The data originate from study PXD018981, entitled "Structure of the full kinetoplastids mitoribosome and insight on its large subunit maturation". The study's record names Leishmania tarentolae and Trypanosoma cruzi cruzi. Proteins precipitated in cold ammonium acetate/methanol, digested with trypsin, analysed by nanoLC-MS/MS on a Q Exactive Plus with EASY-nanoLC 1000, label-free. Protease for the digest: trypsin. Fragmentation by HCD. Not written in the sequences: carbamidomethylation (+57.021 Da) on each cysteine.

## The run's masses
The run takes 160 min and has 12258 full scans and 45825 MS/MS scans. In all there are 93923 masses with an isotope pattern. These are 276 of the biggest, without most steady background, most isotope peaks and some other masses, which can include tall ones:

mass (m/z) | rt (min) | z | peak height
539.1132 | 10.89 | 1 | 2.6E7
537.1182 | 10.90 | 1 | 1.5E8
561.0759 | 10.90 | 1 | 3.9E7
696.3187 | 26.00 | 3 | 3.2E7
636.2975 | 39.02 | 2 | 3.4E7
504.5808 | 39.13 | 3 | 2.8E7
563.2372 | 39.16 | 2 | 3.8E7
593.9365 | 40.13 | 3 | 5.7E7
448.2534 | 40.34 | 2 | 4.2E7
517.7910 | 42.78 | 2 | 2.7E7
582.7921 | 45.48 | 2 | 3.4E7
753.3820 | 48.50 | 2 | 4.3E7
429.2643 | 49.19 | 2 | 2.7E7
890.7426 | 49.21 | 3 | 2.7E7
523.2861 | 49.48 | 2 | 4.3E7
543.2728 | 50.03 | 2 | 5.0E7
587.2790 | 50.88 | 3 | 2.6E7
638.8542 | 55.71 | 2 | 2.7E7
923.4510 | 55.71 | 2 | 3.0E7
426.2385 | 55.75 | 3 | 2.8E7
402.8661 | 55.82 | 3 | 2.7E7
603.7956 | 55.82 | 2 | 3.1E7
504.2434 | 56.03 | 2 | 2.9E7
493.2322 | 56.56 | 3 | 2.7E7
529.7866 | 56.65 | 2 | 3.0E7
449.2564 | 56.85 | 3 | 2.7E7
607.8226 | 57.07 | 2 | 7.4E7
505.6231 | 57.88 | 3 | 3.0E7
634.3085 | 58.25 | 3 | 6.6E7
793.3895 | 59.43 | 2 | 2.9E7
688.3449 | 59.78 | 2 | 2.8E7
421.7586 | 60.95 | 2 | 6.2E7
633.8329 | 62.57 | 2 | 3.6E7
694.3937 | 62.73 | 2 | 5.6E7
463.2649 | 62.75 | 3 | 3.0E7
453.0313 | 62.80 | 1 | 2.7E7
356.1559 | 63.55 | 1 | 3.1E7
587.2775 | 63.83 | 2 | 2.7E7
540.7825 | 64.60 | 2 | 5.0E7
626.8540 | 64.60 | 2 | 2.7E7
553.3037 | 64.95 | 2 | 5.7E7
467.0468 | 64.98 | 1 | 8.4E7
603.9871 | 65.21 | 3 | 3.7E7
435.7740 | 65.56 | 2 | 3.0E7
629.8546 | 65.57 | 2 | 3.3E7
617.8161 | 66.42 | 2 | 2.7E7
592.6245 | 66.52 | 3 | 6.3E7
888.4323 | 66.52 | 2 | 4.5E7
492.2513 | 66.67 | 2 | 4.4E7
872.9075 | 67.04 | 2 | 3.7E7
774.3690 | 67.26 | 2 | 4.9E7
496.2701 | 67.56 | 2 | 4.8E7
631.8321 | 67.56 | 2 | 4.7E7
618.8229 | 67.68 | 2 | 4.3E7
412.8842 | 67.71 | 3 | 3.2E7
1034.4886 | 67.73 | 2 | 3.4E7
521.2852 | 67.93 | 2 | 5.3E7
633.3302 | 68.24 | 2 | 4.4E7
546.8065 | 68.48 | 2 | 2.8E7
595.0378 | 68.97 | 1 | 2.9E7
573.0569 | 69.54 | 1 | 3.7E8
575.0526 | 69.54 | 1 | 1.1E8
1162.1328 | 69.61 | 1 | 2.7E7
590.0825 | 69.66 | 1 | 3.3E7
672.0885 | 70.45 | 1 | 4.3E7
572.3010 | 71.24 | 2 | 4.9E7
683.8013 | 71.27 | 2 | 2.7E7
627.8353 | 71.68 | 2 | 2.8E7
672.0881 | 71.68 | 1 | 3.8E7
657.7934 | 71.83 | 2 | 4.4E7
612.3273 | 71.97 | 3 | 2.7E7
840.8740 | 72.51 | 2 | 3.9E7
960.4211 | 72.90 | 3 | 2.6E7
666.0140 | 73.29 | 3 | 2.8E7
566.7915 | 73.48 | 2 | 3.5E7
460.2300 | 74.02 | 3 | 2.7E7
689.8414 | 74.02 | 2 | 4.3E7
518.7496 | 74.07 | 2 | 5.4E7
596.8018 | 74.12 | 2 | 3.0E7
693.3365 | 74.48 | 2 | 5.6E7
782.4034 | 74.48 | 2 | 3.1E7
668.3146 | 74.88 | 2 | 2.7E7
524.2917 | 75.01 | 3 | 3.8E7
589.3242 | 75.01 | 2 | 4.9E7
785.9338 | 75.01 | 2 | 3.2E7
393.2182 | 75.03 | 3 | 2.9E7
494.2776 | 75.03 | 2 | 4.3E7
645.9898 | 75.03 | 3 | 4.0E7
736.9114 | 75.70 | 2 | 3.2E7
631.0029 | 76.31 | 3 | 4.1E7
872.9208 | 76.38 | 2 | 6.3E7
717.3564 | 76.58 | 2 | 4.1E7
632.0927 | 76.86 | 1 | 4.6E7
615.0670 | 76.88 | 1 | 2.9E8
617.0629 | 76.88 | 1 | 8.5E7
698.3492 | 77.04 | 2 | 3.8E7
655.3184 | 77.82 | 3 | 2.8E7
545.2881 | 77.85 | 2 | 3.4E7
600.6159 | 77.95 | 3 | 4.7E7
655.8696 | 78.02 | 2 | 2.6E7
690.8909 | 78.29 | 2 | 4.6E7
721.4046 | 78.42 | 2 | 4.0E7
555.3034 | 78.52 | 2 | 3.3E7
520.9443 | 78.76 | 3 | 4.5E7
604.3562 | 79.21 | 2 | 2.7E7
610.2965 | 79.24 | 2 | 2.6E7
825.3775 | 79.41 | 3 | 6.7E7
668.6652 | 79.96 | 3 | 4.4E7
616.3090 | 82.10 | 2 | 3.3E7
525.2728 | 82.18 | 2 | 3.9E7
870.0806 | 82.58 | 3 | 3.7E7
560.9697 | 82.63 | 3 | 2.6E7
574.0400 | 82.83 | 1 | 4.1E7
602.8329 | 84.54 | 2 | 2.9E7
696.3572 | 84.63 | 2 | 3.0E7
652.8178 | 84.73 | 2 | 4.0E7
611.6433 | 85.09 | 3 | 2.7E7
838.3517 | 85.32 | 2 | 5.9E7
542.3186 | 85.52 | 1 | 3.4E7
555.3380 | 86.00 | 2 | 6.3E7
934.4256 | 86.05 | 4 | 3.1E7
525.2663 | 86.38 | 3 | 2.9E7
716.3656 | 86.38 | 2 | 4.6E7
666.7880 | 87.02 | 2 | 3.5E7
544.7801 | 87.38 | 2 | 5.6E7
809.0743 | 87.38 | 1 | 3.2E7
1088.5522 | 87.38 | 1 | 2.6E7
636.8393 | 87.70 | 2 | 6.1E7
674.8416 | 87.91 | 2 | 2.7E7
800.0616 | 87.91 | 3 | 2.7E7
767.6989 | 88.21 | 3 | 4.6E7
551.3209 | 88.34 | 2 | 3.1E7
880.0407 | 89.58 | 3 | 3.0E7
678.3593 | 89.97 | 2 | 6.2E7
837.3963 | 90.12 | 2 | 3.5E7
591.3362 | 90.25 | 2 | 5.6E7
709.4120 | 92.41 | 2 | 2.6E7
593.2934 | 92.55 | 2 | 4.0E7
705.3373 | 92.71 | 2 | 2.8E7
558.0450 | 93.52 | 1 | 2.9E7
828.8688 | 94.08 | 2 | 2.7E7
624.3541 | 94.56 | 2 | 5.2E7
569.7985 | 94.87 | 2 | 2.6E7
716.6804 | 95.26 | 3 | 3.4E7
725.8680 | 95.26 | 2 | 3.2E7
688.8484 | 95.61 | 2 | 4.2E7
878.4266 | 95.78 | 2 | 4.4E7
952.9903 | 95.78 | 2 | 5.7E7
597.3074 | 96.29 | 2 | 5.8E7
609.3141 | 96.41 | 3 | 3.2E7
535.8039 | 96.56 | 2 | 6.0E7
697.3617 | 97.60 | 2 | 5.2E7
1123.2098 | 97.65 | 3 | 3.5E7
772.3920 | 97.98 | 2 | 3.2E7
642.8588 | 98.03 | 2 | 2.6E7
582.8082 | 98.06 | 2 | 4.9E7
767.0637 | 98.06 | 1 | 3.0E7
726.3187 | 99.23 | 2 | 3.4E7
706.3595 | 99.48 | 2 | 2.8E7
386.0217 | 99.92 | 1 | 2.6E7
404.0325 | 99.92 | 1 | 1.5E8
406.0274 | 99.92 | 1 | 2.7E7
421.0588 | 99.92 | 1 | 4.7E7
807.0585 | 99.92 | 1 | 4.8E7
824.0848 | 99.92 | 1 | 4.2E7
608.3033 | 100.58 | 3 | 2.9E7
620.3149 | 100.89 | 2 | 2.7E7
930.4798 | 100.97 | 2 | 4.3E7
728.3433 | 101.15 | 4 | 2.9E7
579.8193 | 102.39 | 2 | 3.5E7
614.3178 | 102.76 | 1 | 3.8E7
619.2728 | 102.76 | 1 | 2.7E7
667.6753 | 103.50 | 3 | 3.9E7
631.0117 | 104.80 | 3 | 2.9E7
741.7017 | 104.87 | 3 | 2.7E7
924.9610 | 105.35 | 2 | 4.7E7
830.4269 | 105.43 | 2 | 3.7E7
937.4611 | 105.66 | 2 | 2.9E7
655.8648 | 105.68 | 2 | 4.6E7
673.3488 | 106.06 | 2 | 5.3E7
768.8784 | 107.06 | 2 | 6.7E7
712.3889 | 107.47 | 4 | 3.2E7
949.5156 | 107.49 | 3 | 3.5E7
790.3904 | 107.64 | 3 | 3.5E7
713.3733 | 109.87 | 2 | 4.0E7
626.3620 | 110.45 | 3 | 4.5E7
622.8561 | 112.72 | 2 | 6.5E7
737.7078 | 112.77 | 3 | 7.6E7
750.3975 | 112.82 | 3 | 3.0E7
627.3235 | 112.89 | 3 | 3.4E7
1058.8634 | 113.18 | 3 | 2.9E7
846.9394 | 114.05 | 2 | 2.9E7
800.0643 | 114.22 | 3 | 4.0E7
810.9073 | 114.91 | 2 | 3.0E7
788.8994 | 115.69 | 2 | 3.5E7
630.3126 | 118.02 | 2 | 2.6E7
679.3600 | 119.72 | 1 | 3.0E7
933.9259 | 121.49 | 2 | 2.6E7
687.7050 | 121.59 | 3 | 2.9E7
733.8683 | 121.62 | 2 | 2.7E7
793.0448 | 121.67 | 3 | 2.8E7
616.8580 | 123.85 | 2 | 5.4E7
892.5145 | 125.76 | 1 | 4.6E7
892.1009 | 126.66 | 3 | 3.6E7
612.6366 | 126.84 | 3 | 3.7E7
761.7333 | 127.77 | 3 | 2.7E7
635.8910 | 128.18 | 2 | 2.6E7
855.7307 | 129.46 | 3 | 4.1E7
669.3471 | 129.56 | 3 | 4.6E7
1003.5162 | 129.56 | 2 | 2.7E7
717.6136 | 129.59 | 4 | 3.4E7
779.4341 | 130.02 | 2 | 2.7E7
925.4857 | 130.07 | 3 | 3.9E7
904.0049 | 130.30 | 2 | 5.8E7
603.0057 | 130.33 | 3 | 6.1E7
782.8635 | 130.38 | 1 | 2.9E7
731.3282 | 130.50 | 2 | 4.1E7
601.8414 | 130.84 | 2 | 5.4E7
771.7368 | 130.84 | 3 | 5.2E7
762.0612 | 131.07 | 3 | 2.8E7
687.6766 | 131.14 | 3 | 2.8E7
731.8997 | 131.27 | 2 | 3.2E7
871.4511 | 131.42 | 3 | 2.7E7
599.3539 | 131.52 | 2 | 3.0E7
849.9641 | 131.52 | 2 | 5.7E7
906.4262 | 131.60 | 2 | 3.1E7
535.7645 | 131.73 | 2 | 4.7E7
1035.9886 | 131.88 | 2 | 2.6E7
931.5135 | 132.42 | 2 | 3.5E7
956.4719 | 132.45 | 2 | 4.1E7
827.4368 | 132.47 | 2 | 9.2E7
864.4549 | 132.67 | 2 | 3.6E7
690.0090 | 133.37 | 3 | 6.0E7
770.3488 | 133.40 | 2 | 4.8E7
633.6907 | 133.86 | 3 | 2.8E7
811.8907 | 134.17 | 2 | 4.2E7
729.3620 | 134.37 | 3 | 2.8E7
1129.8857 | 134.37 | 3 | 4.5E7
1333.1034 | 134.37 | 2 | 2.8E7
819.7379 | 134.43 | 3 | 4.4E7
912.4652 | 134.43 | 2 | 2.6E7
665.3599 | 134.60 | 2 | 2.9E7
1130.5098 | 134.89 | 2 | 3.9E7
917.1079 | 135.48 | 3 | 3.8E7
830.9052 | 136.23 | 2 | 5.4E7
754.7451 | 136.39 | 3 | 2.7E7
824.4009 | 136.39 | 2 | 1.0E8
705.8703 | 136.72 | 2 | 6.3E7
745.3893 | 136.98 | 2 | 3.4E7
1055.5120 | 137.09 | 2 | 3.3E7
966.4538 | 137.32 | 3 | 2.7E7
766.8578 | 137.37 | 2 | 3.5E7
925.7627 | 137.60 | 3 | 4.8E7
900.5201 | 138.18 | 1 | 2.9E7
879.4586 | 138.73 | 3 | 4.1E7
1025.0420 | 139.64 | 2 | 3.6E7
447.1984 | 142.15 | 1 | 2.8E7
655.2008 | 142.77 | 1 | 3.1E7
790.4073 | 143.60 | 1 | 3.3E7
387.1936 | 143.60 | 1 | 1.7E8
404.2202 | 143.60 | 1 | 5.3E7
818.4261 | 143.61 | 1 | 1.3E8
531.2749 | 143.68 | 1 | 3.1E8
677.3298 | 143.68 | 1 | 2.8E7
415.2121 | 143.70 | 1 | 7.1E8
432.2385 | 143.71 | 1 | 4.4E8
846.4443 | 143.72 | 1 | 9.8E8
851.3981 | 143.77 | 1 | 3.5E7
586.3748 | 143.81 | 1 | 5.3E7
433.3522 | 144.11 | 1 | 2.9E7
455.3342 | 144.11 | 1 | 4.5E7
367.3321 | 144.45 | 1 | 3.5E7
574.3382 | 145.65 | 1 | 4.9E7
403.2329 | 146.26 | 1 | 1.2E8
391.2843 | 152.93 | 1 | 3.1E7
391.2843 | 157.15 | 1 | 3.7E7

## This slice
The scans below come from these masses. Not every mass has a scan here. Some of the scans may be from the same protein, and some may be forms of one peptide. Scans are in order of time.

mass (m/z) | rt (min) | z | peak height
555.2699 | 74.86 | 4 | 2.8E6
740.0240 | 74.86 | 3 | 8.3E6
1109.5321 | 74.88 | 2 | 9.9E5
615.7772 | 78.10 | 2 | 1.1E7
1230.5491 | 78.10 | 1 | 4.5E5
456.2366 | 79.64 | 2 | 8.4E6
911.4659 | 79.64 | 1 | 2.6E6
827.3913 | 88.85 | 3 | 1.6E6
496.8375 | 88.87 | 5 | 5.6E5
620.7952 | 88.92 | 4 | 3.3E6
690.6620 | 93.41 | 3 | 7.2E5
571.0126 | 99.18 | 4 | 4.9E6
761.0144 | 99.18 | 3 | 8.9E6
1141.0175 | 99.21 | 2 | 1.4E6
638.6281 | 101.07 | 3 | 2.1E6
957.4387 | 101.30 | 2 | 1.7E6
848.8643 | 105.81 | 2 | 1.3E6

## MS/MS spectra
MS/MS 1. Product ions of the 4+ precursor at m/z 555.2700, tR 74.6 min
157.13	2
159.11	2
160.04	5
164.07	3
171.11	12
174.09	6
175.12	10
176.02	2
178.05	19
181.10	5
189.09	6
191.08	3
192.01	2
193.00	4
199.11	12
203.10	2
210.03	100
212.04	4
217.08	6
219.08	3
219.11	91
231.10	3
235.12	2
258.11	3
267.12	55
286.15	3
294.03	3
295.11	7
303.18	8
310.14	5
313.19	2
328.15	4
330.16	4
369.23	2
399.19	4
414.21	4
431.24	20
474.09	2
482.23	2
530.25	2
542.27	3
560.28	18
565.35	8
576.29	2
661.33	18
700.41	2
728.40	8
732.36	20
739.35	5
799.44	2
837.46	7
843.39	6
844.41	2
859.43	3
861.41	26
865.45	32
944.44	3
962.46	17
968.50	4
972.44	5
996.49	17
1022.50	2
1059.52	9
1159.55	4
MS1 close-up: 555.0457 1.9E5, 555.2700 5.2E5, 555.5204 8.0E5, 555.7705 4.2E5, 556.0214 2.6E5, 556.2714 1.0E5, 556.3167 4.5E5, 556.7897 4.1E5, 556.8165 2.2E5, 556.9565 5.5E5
Top hit: YMSELLREHPTEATEQQR (prob. 99%)
Protein: Kinteoplast poly(A) polymerase complex 1 subunit (LtaPh_3228700, A0A640KPE5)
Peaks accounted for:
* 175.12 = y1
* 267.12 = a2
* 286.15 = y2-NH3
* 295.11 = b2
* 303.18 = y2
* 310.14 = internal-PTE-H2O
* 328.15 = internal-PTE
* 330.16 = internal-SEL
* 399.19 = internal-PTEA
* 414.21 = y3-NH3
* 431.24 = y3
* 530.25 = y9^2
* 542.27 = y4-H2O
* 560.28 = y4
* 661.33 = y5
* 732.36 = y6
* 843.39 = y7-H2O
* 861.41 = y7
* 944.44 = y8-H2O
* 962.46 = y8
* 1022.50 = b8
* 1059.52 = y9
* 1159.55 = b9

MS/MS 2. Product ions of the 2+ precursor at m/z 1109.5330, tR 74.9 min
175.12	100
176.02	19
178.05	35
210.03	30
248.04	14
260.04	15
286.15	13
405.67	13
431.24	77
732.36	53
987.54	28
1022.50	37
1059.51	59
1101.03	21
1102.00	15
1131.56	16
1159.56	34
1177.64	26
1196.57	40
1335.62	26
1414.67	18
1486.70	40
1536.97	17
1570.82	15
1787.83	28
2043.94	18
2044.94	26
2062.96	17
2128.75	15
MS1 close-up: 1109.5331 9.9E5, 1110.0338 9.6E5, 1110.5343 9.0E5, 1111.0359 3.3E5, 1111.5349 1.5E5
The same neutral mass as scan 1, in a different charge state and at about the same time. The peaks in common include scan 1's b8, b9, y1, y3, y6 and y9.
Top hit: YMSELLREHPTEATEQQR (prob. 90%)
Protein: Kinteoplast poly(A) polymerase complex 1 subunit (LtaPh_3228700, A0A640KPE5)
Peaks accounted for:
* 175.12 = y1
* 286.15 = y2-NH3
* 431.24 = y3
* 732.36 = y6
* 1022.50 = b8
* 1059.51 = y9
* 1131.56 = a9
* 1159.56 = b9
* 1196.57 = y10
* 1486.70 = b12
* 1787.83 = b15
* 2043.94 = b17
* 2044.94 = b17 13C

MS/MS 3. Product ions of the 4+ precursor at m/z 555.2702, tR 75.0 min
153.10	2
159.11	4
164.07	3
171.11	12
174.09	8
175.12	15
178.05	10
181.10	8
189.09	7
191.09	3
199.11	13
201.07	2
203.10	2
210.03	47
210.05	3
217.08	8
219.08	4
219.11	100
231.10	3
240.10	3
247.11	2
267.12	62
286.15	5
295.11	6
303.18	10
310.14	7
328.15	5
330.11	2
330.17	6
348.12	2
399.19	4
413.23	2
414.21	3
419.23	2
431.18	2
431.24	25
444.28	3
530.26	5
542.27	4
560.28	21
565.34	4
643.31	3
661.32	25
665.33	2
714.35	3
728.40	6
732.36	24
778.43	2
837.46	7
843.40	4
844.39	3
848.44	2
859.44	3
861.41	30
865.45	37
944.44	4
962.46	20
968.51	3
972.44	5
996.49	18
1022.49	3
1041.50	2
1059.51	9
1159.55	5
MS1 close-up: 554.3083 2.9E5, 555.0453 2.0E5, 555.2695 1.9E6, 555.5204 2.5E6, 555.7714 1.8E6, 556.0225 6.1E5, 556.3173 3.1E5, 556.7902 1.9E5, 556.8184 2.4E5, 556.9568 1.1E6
Same neutral mass as scan 2, in a different charge state and at about the same time. Recurring here: that scan's b8, b9, y1, y3, y6 and y9.
Top hit: YMSELLREHPTEATEQQR (prob. 99%)
Protein: Kinteoplast poly(A) polymerase complex 1 subunit (LtaPh_3228700, A0A640KPE5)
Peaks accounted for:
* 171.11 = internal-PT-CO
* 175.12 = y1
* 181.10 = internal-PT-H2O
* 189.09 = internal-SE-CO
* 191.09 = internal-MS-CO
* 199.11 = internal-PT
* 201.07 = internal-MS-H2O
* 203.10 = internal-TE-CO
* 217.08 = internal-SE
* 219.08 = internal-MS
* 231.10 = internal-TE
* 267.12 = a2
* 286.15 = y2-NH3
* 295.11 = b2
* 303.18 = y2
* 310.14 = internal-PTE-H2O
* 328.15 = internal-PTE
* 330.11 = internal-MSE-H2O
* 330.17 = internal-SEL
* 348.12 = internal-MSE
* 399.19 = internal-PTEA
* 413.23 = y3-H2O
* 414.21 = y3-NH3
* 431.24 = y3
* 530.26 = y9^2
* 542.27 = y4-H2O
* 560.28 = y4
* 643.31 = y5-H2O
* 661.32 = y5
* 714.35 = y6-H2O
* 732.36 = y6
* 843.40 = y7-H2O
* 844.39 = y7-NH3
* 861.41 = y7
* 944.44 = y8-H2O
* 962.46 = y8
* 1022.49 = b8
* 1041.50 = y9-H2O
* 1059.51 = y9
* 1159.55 = b9

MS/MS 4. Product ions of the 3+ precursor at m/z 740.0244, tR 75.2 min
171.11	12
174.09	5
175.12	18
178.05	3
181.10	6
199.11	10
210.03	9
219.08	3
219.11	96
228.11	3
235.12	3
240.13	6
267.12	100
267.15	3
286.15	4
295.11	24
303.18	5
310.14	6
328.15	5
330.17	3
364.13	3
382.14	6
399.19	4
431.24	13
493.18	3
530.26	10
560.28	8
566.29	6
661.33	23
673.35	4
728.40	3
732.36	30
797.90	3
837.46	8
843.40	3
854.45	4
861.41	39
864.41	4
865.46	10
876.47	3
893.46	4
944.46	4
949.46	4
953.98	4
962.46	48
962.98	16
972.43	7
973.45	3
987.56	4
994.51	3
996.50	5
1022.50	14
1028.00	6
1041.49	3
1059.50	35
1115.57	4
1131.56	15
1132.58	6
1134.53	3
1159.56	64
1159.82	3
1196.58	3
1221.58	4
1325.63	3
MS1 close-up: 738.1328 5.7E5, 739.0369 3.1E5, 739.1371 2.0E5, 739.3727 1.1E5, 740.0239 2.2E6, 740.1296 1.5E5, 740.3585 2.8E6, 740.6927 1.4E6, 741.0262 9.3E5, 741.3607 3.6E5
The same neutral mass as scan 2, at another charge and at about the same time. Recurring here: scan 2's b8, b9, y1, y3, y6, y9 and y10.
Top hit: YMSELLREHPTEATEQQR (prob. 99%)
Protein: Kinteoplast poly(A) polymerase complex 1 subunit (LtaPh_3228700, A0A640KPE5)
Peaks accounted for:
* 171.11 = internal-PT-CO
* 175.12 = y1
* 181.10 = internal-PT-H2O
* 199.11 = internal-PT
* 219.08 = internal-MS
* 235.12 = internal-HP
* 267.12 = a2
* 286.15 = y2-NH3
* 295.11 = b2
* 303.18 = y2
* 310.14 = internal-PTE-H2O
* 328.15 = internal-PTE
* 330.17 = internal-SEL
* 364.13 = b3-H2O
* 382.14 = b3
* 399.19 = internal-PTEA
* 431.24 = y3
* 493.18 = b4-H2O
* 530.26 = y9^2
* 560.28 = y4
* 661.33 = y5
* 732.36 = y6
* 797.90 = y13^2
* 843.40 = y7-H2O
* 854.45 = y14^2
* 861.41 = y7
* 893.46 = b7
* 944.46 = y8-H2O
* 949.46 = b16-H2O^2
* 953.98 = y16-NH3^2
* 962.46 = y8
* 994.51 = a8
* 1022.50 = b8
* 1028.00 = y17^2
* 1041.49 = y9-H2O
* 1059.50 = y9
* 1131.56 = a9
* 1159.56 = b9
* 1196.58 = y10
* 1325.63 = y11

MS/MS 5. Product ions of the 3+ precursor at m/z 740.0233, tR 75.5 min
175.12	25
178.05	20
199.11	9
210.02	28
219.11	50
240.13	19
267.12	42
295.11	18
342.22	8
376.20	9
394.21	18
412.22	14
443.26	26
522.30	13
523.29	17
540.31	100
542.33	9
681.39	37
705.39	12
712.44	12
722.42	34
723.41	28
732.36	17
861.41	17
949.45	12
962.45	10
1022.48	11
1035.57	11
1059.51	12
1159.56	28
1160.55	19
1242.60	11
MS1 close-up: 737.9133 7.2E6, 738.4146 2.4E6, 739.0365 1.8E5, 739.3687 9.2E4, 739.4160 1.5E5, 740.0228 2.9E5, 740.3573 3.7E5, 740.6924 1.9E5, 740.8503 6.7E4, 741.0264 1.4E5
Same neutral mass as scan 1, at another charge. Shared peaks include that scan's b2, b9, y1, y6, y7, y8 and y9.
Top hit: YMSELLREHPTEATEQQR (prob. 90%)
Protein: Kinteoplast poly(A) polymerase complex 1 subunit (LtaPh_3228700, A0A640KPE5)
Peaks accounted for:
* 175.12 = y1
* 267.12 = a2
* 295.11 = b2
* 732.36 = y6
* 861.41 = y7
* 949.45 = b16-H2O^2
* 962.45 = y8
* 1059.51 = y9
* 1159.56 = b9

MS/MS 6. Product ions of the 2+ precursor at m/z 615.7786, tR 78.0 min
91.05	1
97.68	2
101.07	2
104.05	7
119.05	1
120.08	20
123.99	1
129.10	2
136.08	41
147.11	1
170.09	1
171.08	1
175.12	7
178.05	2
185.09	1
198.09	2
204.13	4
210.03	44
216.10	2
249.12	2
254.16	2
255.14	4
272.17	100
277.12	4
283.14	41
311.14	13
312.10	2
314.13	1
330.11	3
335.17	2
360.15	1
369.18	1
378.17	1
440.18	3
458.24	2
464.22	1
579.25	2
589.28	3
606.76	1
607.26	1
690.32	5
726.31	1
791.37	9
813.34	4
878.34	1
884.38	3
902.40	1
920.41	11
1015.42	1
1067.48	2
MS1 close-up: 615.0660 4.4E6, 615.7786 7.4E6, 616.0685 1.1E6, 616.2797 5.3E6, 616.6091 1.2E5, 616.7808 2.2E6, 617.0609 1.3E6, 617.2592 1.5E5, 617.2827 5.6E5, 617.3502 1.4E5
Top hit: YFETTMADPR (prob. 99%)
Protein: Kinteoplast poly(A) polymerase complex 1 subunit (LtaPh_3228700, A0A640KPE5)
Peaks accounted for:
* 104.05 = imm(M)
* 120.08 = imm(F)
* 136.08 = imm(Y)
* 175.12 = y1
* 249.12 = internal-FE-CO
* 254.16 = y2-H2O
* 255.14 = y2-NH3
* 272.17 = y2
* 277.12 = internal-FE
* 283.14 = a2
* 311.14 = b2
* 360.15 = internal-FET-H2O
* 378.17 = internal-FET
* 440.18 = b3
* 458.24 = y4
* 589.28 = y5
* 607.26 = parent-NH3^2
* 690.32 = y6
* 791.37 = y7
* 902.40 = y8-H2O
* 920.41 = y8
* 1067.48 = y9

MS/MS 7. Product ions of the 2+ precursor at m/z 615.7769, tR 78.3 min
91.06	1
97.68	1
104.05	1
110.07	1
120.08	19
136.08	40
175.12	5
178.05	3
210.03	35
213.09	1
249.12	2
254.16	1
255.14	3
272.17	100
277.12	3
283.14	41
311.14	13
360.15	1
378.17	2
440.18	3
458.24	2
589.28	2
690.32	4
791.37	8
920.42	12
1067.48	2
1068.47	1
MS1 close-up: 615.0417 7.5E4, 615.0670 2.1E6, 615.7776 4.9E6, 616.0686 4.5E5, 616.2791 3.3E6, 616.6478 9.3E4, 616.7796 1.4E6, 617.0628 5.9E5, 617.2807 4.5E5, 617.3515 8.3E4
The same precursor as scan 6 and at about the same time. Recurring here: scan 6's y1, y2, y4, y5, y6, y7, y8 and y9.
Top hit: YFETTMADPR (prob. 99%)
Protein: Kinteoplast poly(A) polymerase complex 1 subunit (LtaPh_3228700, A0A640KPE5)
Peaks accounted for:
* 104.05 = imm(M)
* 120.08 = imm(F)
* 136.08 = imm(Y)
* 175.12 = y1
* 213.09 = internal-DP
* 249.12 = internal-FE-CO
* 254.16 = y2-H2O
* 255.14 = y2-NH3
* 272.17 = y2
* 277.12 = internal-FE
* 283.14 = a2
* 311.14 = b2
* 360.15 = internal-FET-H2O
* 378.17 = internal-FET
* 440.18 = b3
* 458.24 = y4
* 589.28 = y5
* 690.32 = y6
* 791.37 = y7
* 920.42 = y8
* 1067.48 = y9

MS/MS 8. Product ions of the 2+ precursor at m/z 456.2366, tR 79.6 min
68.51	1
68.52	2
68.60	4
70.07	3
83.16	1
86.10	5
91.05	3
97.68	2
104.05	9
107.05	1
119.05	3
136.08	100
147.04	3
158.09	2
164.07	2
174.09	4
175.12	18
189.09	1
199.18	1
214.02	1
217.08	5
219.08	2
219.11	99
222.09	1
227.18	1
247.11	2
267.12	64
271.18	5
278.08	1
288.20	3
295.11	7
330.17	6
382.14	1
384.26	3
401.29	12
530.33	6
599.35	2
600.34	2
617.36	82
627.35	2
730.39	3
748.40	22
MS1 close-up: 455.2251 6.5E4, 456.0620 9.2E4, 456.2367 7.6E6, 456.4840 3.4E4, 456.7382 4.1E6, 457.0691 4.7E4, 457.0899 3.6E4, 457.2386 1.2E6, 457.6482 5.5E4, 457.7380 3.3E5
Compared with scan 4, this peptide measures about 1306.59 Da lighter. Recurring here: that scan's b2, b3 and y1.
Top hit: YMSELLR (prob. 99%)
Protein: Kinteoplast poly(A) polymerase complex 1 subunit (LtaPh_3228700, A0A640KPE5)
Peaks accounted for:
* 86.10 = imm(L/I)
* 104.05 = imm(M)
* 136.08 = imm(Y)
* 158.09 = y1-NH3
* 175.12 = y1
* 189.09 = internal-SE-CO
* 199.18 = internal-LL-CO
* 217.08 = internal-SE
* 219.08 = internal-MS
* 227.18 = internal-LL
* 267.12 = a2
* 271.18 = y2-NH3
* 288.20 = y2
* 295.11 = b2
* 330.17 = internal-SEL
* 382.14 = b3
* 384.26 = y3-NH3
* 401.29 = y3
* 530.33 = y4
* 599.35 = y5-H2O
* 600.34 = y5-NH3
* 617.36 = y5
* 730.39 = y6-H2O
* 748.40 = y6

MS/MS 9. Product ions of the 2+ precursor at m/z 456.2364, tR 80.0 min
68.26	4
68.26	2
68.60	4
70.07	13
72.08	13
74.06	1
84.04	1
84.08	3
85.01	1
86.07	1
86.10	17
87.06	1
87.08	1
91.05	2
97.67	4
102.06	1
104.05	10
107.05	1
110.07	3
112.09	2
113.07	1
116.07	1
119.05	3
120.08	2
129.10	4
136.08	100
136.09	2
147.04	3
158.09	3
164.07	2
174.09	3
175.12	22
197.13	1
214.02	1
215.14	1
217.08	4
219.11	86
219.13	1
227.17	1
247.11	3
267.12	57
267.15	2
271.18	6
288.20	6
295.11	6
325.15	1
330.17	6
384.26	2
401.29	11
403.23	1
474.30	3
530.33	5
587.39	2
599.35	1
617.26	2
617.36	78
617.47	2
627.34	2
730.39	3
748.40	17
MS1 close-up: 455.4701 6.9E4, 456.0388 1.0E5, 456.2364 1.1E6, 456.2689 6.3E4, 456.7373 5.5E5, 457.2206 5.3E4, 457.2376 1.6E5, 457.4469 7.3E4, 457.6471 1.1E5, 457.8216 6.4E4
Same precursor as scan 8 and at about the same time. The peaks in common include scan 8's b2, y1, y2, y3, y4, y5 and y6.
Top hit: YMSELLR (prob. 99%)
Protein: Kinteoplast poly(A) polymerase complex 1 subunit (LtaPh_3228700, A0A640KPE5)
Peaks accounted for:
* 84.04 = imm(E-H2O)
* 86.10 = imm(L/I)
* 102.06 = imm(E)
* 104.05 = imm(M)
* 112.09 = imm(R-NH3)
* 136.08 = imm(Y)
* 158.09 = y1-NH3
* 175.12 = y1
* 217.08 = internal-SE
* 227.17 = internal-LL
* 267.12 = a2
* 271.18 = y2-NH3
* 288.20 = y2
* 295.11 = b2
* 330.17 = internal-SEL
* 384.26 = y3-NH3
* 401.29 = y3
* 530.33 = y4
* 599.35 = y5-H2O
* 617.36 = y5
* 730.39 = y6-H2O
* 748.40 = y6

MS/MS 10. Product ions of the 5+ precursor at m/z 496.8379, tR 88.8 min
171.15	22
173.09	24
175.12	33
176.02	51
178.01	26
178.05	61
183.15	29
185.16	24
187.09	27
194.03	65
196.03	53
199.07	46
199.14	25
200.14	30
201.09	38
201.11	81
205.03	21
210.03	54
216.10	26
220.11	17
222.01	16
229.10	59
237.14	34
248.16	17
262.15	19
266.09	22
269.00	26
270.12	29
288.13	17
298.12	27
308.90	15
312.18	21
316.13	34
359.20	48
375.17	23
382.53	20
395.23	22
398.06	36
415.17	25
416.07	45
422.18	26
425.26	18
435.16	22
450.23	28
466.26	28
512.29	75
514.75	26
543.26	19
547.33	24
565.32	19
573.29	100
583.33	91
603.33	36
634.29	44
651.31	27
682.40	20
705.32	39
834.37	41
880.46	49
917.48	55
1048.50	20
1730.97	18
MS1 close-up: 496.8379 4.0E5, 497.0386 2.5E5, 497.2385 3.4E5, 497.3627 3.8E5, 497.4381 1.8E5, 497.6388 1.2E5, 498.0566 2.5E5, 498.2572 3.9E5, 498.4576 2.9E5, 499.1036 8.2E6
Top hit: AKSMTDAEWESVPMADKHAFTK (prob. 90%)
Protein: Kinteoplast poly(A) polymerase complex 1 subunit (LtaPh_3228700, A0A640KPE5)
Peaks accounted for:
* 200.14 = b2
* 248.16 = y2
* 382.53 = y10^3
* 395.23 = y3
* 415.17 = internal-PMAD
* 435.16 = internal-SMTD
* 466.26 = y4
* 573.29 = y10^2
* 603.33 = y5
* 634.29 = b6
* 705.32 = b7
* 834.37 = b8
* 917.48 = y8

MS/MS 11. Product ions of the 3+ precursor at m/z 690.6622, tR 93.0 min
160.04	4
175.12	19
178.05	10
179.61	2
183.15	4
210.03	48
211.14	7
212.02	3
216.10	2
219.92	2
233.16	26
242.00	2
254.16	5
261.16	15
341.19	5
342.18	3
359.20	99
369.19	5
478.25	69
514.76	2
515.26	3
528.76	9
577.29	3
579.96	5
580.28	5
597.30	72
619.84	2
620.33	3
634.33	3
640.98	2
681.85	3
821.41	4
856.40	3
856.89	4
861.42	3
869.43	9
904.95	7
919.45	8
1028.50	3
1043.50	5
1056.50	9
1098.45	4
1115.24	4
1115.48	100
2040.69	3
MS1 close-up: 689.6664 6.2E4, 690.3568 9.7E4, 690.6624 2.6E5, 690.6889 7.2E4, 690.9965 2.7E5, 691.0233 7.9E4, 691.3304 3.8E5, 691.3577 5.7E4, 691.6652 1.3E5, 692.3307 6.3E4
Top hit: RYFETTMADPRDLDPSR (prob. 60%)
Protein: Kinteoplast poly(A) polymerase complex 1 subunit (LtaPh_3228700, A0A640KPE5), if the peptide is right
Peaks accounted for:
* 175.12 = y1
* 254.16 = internal-PR
* 341.19 = y3-H2O
* 342.18 = y3-NH3
* 359.20 = y3
* 369.19 = internal-DPR
* 478.25 = y8^2
* 597.30 = internal-PRDLD
* 1098.45 = b9-NH3
* 1115.48 = b9

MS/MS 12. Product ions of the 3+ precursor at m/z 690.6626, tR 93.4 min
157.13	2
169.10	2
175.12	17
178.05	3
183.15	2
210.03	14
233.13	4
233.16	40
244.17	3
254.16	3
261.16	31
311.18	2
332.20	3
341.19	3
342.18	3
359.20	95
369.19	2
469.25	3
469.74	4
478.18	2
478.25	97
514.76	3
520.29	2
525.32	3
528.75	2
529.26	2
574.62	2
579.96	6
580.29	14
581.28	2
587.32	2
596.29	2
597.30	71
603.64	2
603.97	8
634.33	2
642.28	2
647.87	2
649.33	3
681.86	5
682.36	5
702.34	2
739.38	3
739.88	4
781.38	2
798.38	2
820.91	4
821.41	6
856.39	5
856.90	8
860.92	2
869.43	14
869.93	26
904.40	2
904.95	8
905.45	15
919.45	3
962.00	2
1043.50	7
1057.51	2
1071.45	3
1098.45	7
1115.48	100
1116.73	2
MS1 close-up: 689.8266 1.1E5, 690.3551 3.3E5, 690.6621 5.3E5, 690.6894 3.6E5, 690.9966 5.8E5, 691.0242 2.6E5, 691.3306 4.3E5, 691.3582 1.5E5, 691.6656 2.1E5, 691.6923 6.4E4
Top hit: RYFETTMADPRDLDPSR (prob. 90%)
Protein: Kinteoplast poly(A) polymerase complex 1 subunit (LtaPh_3228700, A0A640KPE5)
Peaks accounted for:
* 175.12 = y1
* 254.16 = internal-PR
* 341.19 = y3-H2O
* 342.18 = y3-NH3
* 359.20 = y3
* 369.19 = internal-DPR
* 469.25 = y8-H2O^2
* 469.74 = y8-NH3^2
* 478.25 = y8^2
* 587.32 = y5
* 596.29 = b4
* 597.30 = internal-PRDLD
* 702.34 = y6
* 798.38 = b6
* 856.39 = b14^2
* 856.90 = b14^2 13C
* 1098.45 = b9-NH3
* 1115.48 = b9

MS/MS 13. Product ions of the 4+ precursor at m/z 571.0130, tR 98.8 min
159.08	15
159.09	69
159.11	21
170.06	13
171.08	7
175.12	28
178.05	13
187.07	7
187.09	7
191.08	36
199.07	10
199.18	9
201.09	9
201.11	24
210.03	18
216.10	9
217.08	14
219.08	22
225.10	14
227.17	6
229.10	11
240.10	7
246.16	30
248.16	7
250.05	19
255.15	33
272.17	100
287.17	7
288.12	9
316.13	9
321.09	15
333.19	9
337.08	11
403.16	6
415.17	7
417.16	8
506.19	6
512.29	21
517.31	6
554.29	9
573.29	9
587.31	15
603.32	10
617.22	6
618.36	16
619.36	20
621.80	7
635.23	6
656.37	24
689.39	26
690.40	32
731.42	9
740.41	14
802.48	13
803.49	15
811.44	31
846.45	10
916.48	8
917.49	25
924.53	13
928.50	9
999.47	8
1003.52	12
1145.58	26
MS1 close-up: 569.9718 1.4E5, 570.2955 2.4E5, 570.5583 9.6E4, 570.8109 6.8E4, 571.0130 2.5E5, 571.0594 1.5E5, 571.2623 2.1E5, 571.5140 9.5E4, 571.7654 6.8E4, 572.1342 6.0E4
Against scan 10, this peptide measures about 199.13 Da lighter. Recurring here: scan 10's y2, y5, y8 and y10^2. Moved by the same mass: that scan's b7 to 506.19 (b5 here), b8 to 635.23 (b6 here).
Top hit: SMTDAEWESVPMADKHAFTK (prob. 90%)
Protein: Kinteoplast poly(A) polymerase complex 1 subunit (LtaPh_3228700, A0A640KPE5)
Peaks accounted for:
* 159.09 = imm(W)
* 191.08 = a2
* 219.08 = b2
* 248.16 = y2
* 288.12 = internal-TDA
* 415.17 = internal-PMAD
* 506.19 = b5
* 573.29 = y10^2
* 603.32 = y5
* 617.22 = b6-H2O
* 635.23 = b6
* 731.42 = y6
* 846.45 = y7
* 917.49 = y8
* 1145.58 = y10

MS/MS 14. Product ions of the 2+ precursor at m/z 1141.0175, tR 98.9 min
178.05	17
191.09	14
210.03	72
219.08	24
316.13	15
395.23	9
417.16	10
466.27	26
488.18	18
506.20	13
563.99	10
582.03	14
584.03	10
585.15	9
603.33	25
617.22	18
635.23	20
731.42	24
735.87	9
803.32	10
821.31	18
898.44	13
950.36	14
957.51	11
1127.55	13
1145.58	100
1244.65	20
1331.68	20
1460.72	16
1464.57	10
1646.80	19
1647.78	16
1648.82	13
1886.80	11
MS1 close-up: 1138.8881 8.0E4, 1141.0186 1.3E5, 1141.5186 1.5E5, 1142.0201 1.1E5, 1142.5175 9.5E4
Same neutral mass as scan 13, in a different charge state and at about the same time. Recurring here: scan 13's b2, b5, b6, y5, y6 and y10.
Top hit: SMTDAEWESVPMADKHAFTK (prob. 99%)
Protein: Kinteoplast poly(A) polymerase complex 1 subunit (LtaPh_3228700, A0A640KPE5)
Peaks accounted for:
* 191.09 = a2
* 219.08 = b2
* 316.13 = internal-EW
* 395.23 = y3
* 417.16 = internal-TDAE
* 466.27 = y4
* 488.18 = b5-H2O
* 506.20 = b5
* 603.33 = y5
* 617.22 = b6-H2O
* 635.23 = b6
* 731.42 = y6
* 821.31 = b7
* 950.36 = b8
* 1127.55 = y10-H2O
* 1145.58 = y10
* 1244.65 = y11
* 1331.68 = y12
* 1460.72 = y13
* 1646.80 = y14
* 1886.80 = b17

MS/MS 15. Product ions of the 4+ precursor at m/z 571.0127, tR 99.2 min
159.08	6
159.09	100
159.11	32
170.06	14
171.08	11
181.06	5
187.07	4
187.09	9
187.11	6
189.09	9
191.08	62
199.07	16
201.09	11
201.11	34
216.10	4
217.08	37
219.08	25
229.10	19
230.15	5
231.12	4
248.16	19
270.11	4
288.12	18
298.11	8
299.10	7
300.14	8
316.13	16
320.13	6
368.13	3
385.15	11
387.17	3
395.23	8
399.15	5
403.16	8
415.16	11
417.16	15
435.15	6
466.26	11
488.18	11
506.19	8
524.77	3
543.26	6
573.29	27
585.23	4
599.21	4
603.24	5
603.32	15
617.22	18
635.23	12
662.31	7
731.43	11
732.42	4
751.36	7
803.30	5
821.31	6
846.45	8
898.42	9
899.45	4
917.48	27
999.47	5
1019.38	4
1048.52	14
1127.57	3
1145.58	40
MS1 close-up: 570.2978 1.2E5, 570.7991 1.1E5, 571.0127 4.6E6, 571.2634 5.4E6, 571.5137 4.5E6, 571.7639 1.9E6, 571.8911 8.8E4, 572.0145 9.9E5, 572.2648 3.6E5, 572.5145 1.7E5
The same precursor as scan 13 and at about the same time. Shared peaks include that scan's b5, b6, y2, y5, y7, y8, y10 and y10^2.
Top hit: SMTDAEWESVPMADKHAFTK (prob. 99%)
Protein: Kinteoplast poly(A) polymerase complex 1 subunit (LtaPh_3228700, A0A640KPE5)
Peaks accounted for:
* 159.08 = internal-DA-CO
* 159.09 = imm(W)
* 159.11 = internal-SV-CO
* 187.07 = internal-DA
* 187.11 = internal-SV
* 189.09 = internal-TD-CO
* 191.08 = a2
* 199.07 = internal-TD-H2O
* 201.09 = internal-AE
* 201.11 = internal-PM-CO
* 217.08 = internal-TD
* 219.08 = b2
* 229.10 = internal-PM
* 230.15 = y2-H2O
* 248.16 = y2
* 300.14 = internal-PMA
* 316.13 = internal-EW
* 320.13 = b3
* 385.15 = internal-WES-H2O
* 387.17 = internal-AEW
* 395.23 = y3
* 403.16 = internal-WES
* 415.16 = internal-PMAD
* 417.16 = internal-TDAE
* 435.15 = b4
* 466.26 = y4
* 488.18 = b5-H2O
* 506.19 = b5
* 524.77 = y9^2
* 543.26 = internal-PMADK
* 573.29 = y10^2
* 603.32 = y5
* 617.22 = b6-H2O
* 635.23 = b6
* 803.30 = b7-H2O
* 821.31 = b7
* 846.45 = y7
* 917.48 = y8
* 1019.38 = b9-H2O
* 1048.52 = y9
* 1127.57 = y10-H2O
* 1145.58 = y10

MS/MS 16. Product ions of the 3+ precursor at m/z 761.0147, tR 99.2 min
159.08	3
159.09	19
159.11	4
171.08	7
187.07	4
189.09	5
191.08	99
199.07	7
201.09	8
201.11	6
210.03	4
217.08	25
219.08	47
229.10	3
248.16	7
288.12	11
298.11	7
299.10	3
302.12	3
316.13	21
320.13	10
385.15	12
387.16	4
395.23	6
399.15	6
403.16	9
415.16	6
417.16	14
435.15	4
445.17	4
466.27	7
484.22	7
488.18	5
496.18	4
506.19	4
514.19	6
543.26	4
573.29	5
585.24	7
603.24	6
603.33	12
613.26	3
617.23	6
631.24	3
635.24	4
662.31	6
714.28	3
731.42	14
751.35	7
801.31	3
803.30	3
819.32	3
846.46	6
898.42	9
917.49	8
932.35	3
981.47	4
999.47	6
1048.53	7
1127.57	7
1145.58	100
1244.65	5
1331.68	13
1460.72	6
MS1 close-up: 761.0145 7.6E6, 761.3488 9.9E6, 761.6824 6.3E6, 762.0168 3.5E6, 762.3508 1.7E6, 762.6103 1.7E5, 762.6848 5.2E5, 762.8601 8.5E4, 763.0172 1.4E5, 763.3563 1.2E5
Same neutral mass as scan 15, at another charge and at about the same time. Recurring here: that scan's y3, y4, y5, y7, y8, y9, y10 and y10^2.
Top hit: SMTDAEWESVPMADKHAFTK (prob. 99%)
Protein: Kinteoplast poly(A) polymerase complex 1 subunit (LtaPh_3228700, A0A640KPE5)
Peaks accounted for:
* 159.08 = internal-DA-CO
* 159.09 = imm(W)
* 187.07 = internal-DA
* 189.09 = internal-TD-CO
* 191.08 = a2
* 199.07 = internal-TD-H2O
* 201.09 = internal-AE
* 201.11 = internal-PM-CO
* 217.08 = internal-TD
* 219.08 = b2
* 229.10 = internal-PM
* 248.16 = y2
* 302.12 = b3-H2O
* 316.13 = internal-EW
* 320.13 = b3
* 385.15 = internal-WES-H2O
* 387.16 = internal-AEW
* 395.23 = y3
* 403.16 = internal-WES
* 415.16 = internal-PMAD
* 417.16 = internal-TDAE
* 435.15 = b4
* 445.17 = internal-EWE
* 466.27 = y4
* 488.18 = b5-H2O
* 506.19 = b5
* 543.26 = internal-PMADK
* 573.29 = y10^2
* 603.33 = y5
* 617.23 = b6-H2O
* 635.24 = b6
* 731.42 = y6
* 803.30 = b7-H2O
* 846.46 = y7
* 917.49 = y8
* 932.35 = b8-H2O
* 1048.53 = y9
* 1127.57 = y10-H2O
* 1145.58 = y10
* 1244.65 = y11
* 1331.68 = y12
* 1460.72 = y13

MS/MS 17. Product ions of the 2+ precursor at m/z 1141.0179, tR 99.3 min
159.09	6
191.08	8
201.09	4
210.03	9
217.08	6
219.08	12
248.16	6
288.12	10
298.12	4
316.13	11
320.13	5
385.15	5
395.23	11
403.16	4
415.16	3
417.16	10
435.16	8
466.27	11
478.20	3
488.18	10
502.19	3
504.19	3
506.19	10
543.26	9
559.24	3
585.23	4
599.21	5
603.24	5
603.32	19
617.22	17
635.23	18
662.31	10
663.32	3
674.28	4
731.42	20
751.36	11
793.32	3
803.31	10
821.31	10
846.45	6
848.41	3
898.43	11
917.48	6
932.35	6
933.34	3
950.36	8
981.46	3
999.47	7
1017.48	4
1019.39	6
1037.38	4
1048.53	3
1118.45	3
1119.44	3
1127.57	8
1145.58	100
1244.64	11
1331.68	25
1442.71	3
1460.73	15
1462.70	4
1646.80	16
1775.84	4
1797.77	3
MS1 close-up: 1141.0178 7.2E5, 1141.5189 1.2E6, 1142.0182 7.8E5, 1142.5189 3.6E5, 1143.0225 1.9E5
The same neutral mass as scan 15, at another charge and at about the same time. Recurring here: that scan's y2, y3, y4, y5, y7, y8, y9 and y10.
Top hit: SMTDAEWESVPMADKHAFTK (prob. 99%)
Protein: Kinteoplast poly(A) polymerase complex 1 subunit (LtaPh_3228700, A0A640KPE5)
Peaks accounted for:
* 159.09 = imm(W)
* 191.08 = a2
* 201.09 = internal-AE
* 217.08 = internal-TD
* 219.08 = b2
* 248.16 = y2
* 288.12 = internal-TDA
* 298.12 = internal-EW-H2O
* 316.13 = internal-EW
* 320.13 = b3
* 385.15 = internal-WES-H2O
* 395.23 = y3
* 403.16 = internal-WES
* 415.16 = internal-PMAD
* 417.16 = internal-TDAE
* 435.16 = b4
* 466.27 = y4
* 478.20 = a5
* 488.18 = b5-H2O
* 502.19 = internal-DAEW
* 506.19 = b5
* 543.26 = internal-PMADK
* 603.32 = y5
* 617.22 = b6-H2O
* 635.23 = b6
* 731.42 = y6
* 793.32 = a7
* 821.31 = b7
* 846.45 = y7
* 917.48 = y8
* 932.35 = b8-H2O
* 950.36 = b8
* 981.46 = y17^2
* 1019.39 = b9-H2O
* 1037.38 = b9
* 1048.53 = y9
* 1118.45 = b10-H2O
* 1127.57 = y10-H2O
* 1145.58 = y10
* 1244.64 = y11
* 1331.68 = y12
* 1442.71 = y13-H2O
* 1460.73 = y13
* 1646.80 = y14
* 1775.84 = y15
* 1797.77 = b16-H2O

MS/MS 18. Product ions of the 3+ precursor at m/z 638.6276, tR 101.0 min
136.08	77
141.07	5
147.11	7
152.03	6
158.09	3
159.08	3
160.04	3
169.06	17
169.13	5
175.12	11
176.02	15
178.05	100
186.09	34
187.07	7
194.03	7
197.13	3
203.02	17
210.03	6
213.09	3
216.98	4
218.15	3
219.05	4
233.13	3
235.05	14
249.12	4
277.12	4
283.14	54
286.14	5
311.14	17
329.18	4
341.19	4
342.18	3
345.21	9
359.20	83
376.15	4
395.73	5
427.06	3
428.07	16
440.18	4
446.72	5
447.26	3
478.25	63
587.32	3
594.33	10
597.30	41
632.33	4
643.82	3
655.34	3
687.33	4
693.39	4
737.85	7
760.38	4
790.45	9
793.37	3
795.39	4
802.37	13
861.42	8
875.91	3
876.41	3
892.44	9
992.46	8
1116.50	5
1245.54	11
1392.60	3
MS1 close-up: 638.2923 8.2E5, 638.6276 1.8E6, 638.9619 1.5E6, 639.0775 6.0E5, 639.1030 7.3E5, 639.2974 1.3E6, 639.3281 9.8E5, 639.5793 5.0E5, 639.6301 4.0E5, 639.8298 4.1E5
Relative to scan 12, this peptide measures about 156.10 Da lighter. The peaks in common include that scan's y1, y3, y5 and y8^2. Shifted by that mass: that scan's b4 to 440.18 (b3 here).
Top hit: YFETTMADPRDLDPSR (prob. 99%)
Protein: Kinteoplast poly(A) polymerase complex 1 subunit (LtaPh_3228700, A0A640KPE5)
Peaks accounted for:
* 136.08 = imm(Y)
* 158.09 = y1-NH3
* 159.08 = internal-AD-CO
* 175.12 = y1
* 187.07 = internal-AD
* 213.09 = internal-DP
* 249.12 = internal-FE-CO
* 277.12 = internal-FE
* 283.14 = a2
* 311.14 = b2
* 341.19 = y3-H2O
* 342.18 = y3-NH3
* 359.20 = y3
* 440.18 = b3
* 478.25 = y8^2
* 587.32 = y5
* 597.30 = internal-PRDLD
* 687.33 = y12^2
* 737.85 = y13^2
* 793.37 = y14-H2O^2
* 802.37 = y14^2
* 875.91 = y15^2
* 876.41 = y15^2 13C

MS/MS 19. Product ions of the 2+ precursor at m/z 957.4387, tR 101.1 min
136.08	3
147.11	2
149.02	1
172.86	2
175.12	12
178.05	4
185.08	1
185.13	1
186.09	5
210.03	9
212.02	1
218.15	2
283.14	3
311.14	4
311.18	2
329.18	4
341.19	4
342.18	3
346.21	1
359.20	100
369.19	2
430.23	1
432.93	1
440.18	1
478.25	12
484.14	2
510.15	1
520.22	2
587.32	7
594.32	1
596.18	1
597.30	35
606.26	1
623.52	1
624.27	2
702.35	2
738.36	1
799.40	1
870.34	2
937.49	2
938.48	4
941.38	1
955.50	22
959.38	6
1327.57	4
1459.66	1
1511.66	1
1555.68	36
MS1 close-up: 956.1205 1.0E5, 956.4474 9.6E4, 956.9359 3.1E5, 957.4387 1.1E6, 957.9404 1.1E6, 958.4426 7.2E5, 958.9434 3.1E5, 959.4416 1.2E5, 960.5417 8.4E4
The same neutral mass as scan 18, in a different charge state and at about the same time. Shared peaks include that scan's b2, b3, y1, y3, y5 and y8^2.
Top hit: YFETTMADPRDLDPSR (prob. 90%)
Protein: Kinteoplast poly(A) polymerase complex 1 subunit (LtaPh_3228700, A0A640KPE5)
Peaks accounted for:
* 136.08 = imm(Y)
* 175.12 = y1
* 283.14 = a2
* 311.14 = b2
* 341.19 = y3-H2O
* 342.18 = y3-NH3
* 359.20 = y3
* 369.19 = internal-DPR
* 440.18 = b3
* 478.25 = y8^2
* 587.32 = y5
* 597.30 = internal-PRDLD
* 624.27 = b5-H2O
* 702.35 = y6
* 937.49 = y8-H2O
* 938.48 = y8-NH3
* 941.38 = b8-H2O
* 955.50 = y8
* 959.38 = b8
* 1327.57 = b11
* 1555.68 = b13

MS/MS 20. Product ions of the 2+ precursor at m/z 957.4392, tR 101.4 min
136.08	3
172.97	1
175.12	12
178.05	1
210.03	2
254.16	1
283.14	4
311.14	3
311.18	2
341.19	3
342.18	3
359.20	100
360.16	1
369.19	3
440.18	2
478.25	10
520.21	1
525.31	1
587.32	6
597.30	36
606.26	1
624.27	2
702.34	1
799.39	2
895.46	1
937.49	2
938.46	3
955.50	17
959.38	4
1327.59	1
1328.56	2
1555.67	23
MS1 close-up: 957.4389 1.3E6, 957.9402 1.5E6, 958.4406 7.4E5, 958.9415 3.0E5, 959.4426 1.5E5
The same precursor as scan 19 and at about the same time. The peaks in common include scan 19's b8, b13, y1, y3, y5, y6, y8 and y8^2.
Top hit: YFETTMADPRDLDPSR (prob. 90%)
Protein: Kinteoplast poly(A) polymerase complex 1 subunit (LtaPh_3228700, A0A640KPE5)
Peaks accounted for:
* 136.08 = imm(Y)
* 175.12 = y1
* 254.16 = internal-PR
* 283.14 = a2
* 311.14 = b2
* 341.19 = y3-H2O
* 342.18 = y3-NH3
* 359.20 = y3
* 369.19 = internal-DPR
* 440.18 = b3
* 478.25 = y8^2
* 587.32 = y5
* 597.30 = internal-PRDLD
* 624.27 = b5-H2O
* 702.34 = y6
* 937.49 = y8-H2O
* 938.46 = y8-NH3
* 955.50 = y8
* 959.38 = b8
* 1555.67 = b13

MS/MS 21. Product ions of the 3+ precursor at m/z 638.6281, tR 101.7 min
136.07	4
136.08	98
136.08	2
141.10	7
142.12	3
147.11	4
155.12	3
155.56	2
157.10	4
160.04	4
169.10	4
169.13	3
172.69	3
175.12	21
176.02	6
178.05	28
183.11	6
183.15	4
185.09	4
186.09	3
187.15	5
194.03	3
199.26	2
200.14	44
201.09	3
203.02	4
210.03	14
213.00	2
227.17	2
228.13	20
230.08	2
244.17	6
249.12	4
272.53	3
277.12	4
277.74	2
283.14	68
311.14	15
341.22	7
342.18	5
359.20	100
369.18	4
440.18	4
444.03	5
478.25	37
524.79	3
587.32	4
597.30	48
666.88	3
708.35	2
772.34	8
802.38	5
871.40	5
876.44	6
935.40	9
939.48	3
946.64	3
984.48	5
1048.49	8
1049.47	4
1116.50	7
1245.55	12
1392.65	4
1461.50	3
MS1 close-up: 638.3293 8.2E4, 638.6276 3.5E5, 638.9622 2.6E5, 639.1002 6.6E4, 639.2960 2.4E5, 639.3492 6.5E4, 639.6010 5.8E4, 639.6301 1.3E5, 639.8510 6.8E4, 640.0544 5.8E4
Same neutral mass as scan 19, at another charge. Shared peaks include scan 19's b2, b3, y1, y3, y5 and y8^2.
Top hit: YFETTMADPRDLDPSR (prob. 90%)
Protein: Kinteoplast poly(A) polymerase complex 1 subunit (LtaPh_3228700, A0A640KPE5)
Peaks accounted for:
* 136.08 = imm(Y)
* 157.10 = internal-PS-CO
* 175.12 = y1
* 185.09 = internal-PS
* 249.12 = internal-FE-CO
* 277.12 = internal-FE
* 283.14 = a2
* 311.14 = b2
* 342.18 = y3-NH3
* 359.20 = y3
* 440.18 = b3
* 478.25 = y8^2
* 587.32 = y5
* 597.30 = internal-PRDLD
* 802.38 = y14^2
Likely interfering peptide: NILYSMYM(ox)PK, charge 2, m/z 638.31; its peaks: y1 147.11, b2 228.13, y2 244.17, b3 341.22, y6 772.34, y7 935.40, y8 1048.49

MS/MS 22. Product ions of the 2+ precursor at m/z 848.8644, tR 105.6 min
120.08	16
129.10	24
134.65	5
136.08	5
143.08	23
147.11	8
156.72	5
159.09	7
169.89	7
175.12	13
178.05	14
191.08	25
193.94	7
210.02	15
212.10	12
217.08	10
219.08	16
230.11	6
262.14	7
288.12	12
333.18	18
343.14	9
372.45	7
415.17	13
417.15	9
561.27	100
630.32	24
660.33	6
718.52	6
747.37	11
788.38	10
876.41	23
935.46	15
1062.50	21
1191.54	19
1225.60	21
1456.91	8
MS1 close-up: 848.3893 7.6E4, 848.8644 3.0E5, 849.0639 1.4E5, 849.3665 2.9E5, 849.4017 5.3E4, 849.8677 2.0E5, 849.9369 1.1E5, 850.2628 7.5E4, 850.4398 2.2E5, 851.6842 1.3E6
Against scan 14, this peptide measures about 584.31 Da lighter. The peaks in common include scan 14's b2. Shifted by that mass: that scan's y6 to 147.11 (y1 here), y10 to 561.27 (y5 here), y12 to 747.37 (y7 here), y13 to 876.41 (y8 here), y14 to 1062.50 (y9 here).
Top hit: SMTDAEWESVPMADK (prob. 99%)
Protein: Kinteoplast poly(A) polymerase complex 1 subunit (LtaPh_3228700, A0A640KPE5)
Peaks accounted for:
* 129.10 = y1-H2O
* 147.11 = y1
* 159.09 = imm(W)
* 191.08 = a2
* 217.08 = internal-TD
* 219.08 = b2
* 262.14 = y2
* 288.12 = internal-TDA
* 333.18 = y3
* 415.17 = internal-PMAD
* 417.15 = b4-H2O
* 561.27 = y5
* 747.37 = y7
* 876.41 = y8
* 1062.50 = y9
* 1191.54 = y10

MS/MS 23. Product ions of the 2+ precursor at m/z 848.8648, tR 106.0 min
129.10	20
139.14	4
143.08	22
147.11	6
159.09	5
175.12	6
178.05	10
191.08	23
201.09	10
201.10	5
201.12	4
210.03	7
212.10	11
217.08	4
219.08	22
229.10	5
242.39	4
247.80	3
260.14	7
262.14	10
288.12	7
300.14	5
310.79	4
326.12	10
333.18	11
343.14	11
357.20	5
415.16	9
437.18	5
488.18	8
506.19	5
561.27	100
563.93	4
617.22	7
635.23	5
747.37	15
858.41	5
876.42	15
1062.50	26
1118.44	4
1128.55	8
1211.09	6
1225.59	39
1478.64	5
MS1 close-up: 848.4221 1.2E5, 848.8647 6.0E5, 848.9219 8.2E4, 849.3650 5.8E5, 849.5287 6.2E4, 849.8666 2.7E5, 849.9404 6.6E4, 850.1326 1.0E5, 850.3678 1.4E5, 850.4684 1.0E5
Same precursor as scan 22 and at about the same time. Shared peaks include that scan's b2, y1, y2, y3, y5, y7, y8 and y9.
Top hit: SMTDAEWESVPMADK (prob. 99%)
Protein: Kinteoplast poly(A) polymerase complex 1 subunit (LtaPh_3228700, A0A640KPE5)
Peaks accounted for:
* 129.10 = y1-H2O
* 147.11 = y1
* 159.09 = imm(W)
* 191.08 = a2
* 201.09 = internal-AE
* 201.10 = internal-PM-CO
* 217.08 = internal-TD
* 219.08 = b2
* 229.10 = internal-PM
* 262.14 = y2
* 288.12 = internal-TDA
* 300.14 = internal-PMA
* 333.18 = y3
* 415.16 = internal-PMAD
* 488.18 = b5-H2O
* 506.19 = b5
* 561.27 = y5
* 617.22 = b6-H2O
* 635.23 = b6
* 747.37 = y7
* 858.41 = y8-H2O
* 876.42 = y8
* 1062.50 = y9
* 1118.44 = b10-H2O
* 1478.64 = y13

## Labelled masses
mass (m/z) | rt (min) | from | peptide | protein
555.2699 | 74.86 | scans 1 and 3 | YMSELLREHPTEATEQQR | Kinteoplast poly(A) polymerase complex 1 subunit (A0A640KPE5)
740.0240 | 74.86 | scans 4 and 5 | YMSELLREHPTEATEQQR | Kinteoplast poly(A) polymerase complex 1 subunit (A0A640KPE5)
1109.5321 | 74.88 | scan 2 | YMSELLREHPTEATEQQR | Kinteoplast poly(A) polymerase complex 1 subunit (A0A640KPE5)
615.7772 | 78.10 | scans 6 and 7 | YFETTMADPR | Kinteoplast poly(A) polymerase complex 1 subunit (A0A640KPE5)
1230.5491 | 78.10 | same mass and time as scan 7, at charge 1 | YFETTMADPR | Kinteoplast poly(A) polymerase complex 1 subunit (A0A640KPE5)
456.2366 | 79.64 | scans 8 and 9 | YMSELLR | Kinteoplast poly(A) polymerase complex 1 subunit (A0A640KPE5)
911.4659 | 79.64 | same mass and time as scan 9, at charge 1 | YMSELLR | Kinteoplast poly(A) polymerase complex 1 subunit (A0A640KPE5)
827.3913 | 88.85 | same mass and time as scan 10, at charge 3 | AKSMTDAEWESVPMADKHAFTK | Kinteoplast poly(A) polymerase complex 1 subunit (A0A640KPE5)
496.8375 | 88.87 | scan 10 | AKSMTDAEWESVPMADKHAFTK | Kinteoplast poly(A) polymerase complex 1 subunit (A0A640KPE5)
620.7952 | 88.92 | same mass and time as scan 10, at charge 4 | AKSMTDAEWESVPMADKHAFTK | Kinteoplast poly(A) polymerase complex 1 subunit (A0A640KPE5)
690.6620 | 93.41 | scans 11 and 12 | RYFETTMADPRDLDPSR | Kinteoplast poly(A) polymerase complex 1 subunit (A0A640KPE5)
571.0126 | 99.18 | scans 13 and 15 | SMTDAEWESVPMADKHAFTK | Kinteoplast poly(A) polymerase complex 1 subunit (A0A640KPE5)
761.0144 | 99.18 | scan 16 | SMTDAEWESVPMADKHAFTK | Kinteoplast poly(A) polymerase complex 1 subunit (A0A640KPE5)
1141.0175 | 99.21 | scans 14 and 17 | SMTDAEWESVPMADKHAFTK | Kinteoplast poly(A) polymerase complex 1 subunit (A0A640KPE5)
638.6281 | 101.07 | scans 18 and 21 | YFETTMADPRDLDPSR | Kinteoplast poly(A) polymerase complex 1 subunit (A0A640KPE5)
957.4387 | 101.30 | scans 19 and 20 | YFETTMADPRDLDPSR | Kinteoplast poly(A) polymerase complex 1 subunit (A0A640KPE5)
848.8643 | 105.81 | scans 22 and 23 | SMTDAEWESVPMADK | Kinteoplast poly(A) polymerase complex 1 subunit (A0A640KPE5)

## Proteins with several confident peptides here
- Scans 1, 2, 3, 4, 5, 6, 7, 8, 9, 10, 12, 13, 14, 15, 16, 17, 18, 19, 20, 21, 22 and 23: 8 peptides of Kinteoplast poly(A) polymerase complex 1 subunit (LtaPh_3228700, A0A640KPE5). These scans cover residues 96-135 and 137-153 of its 838 residues. Scan 11 may belong here too.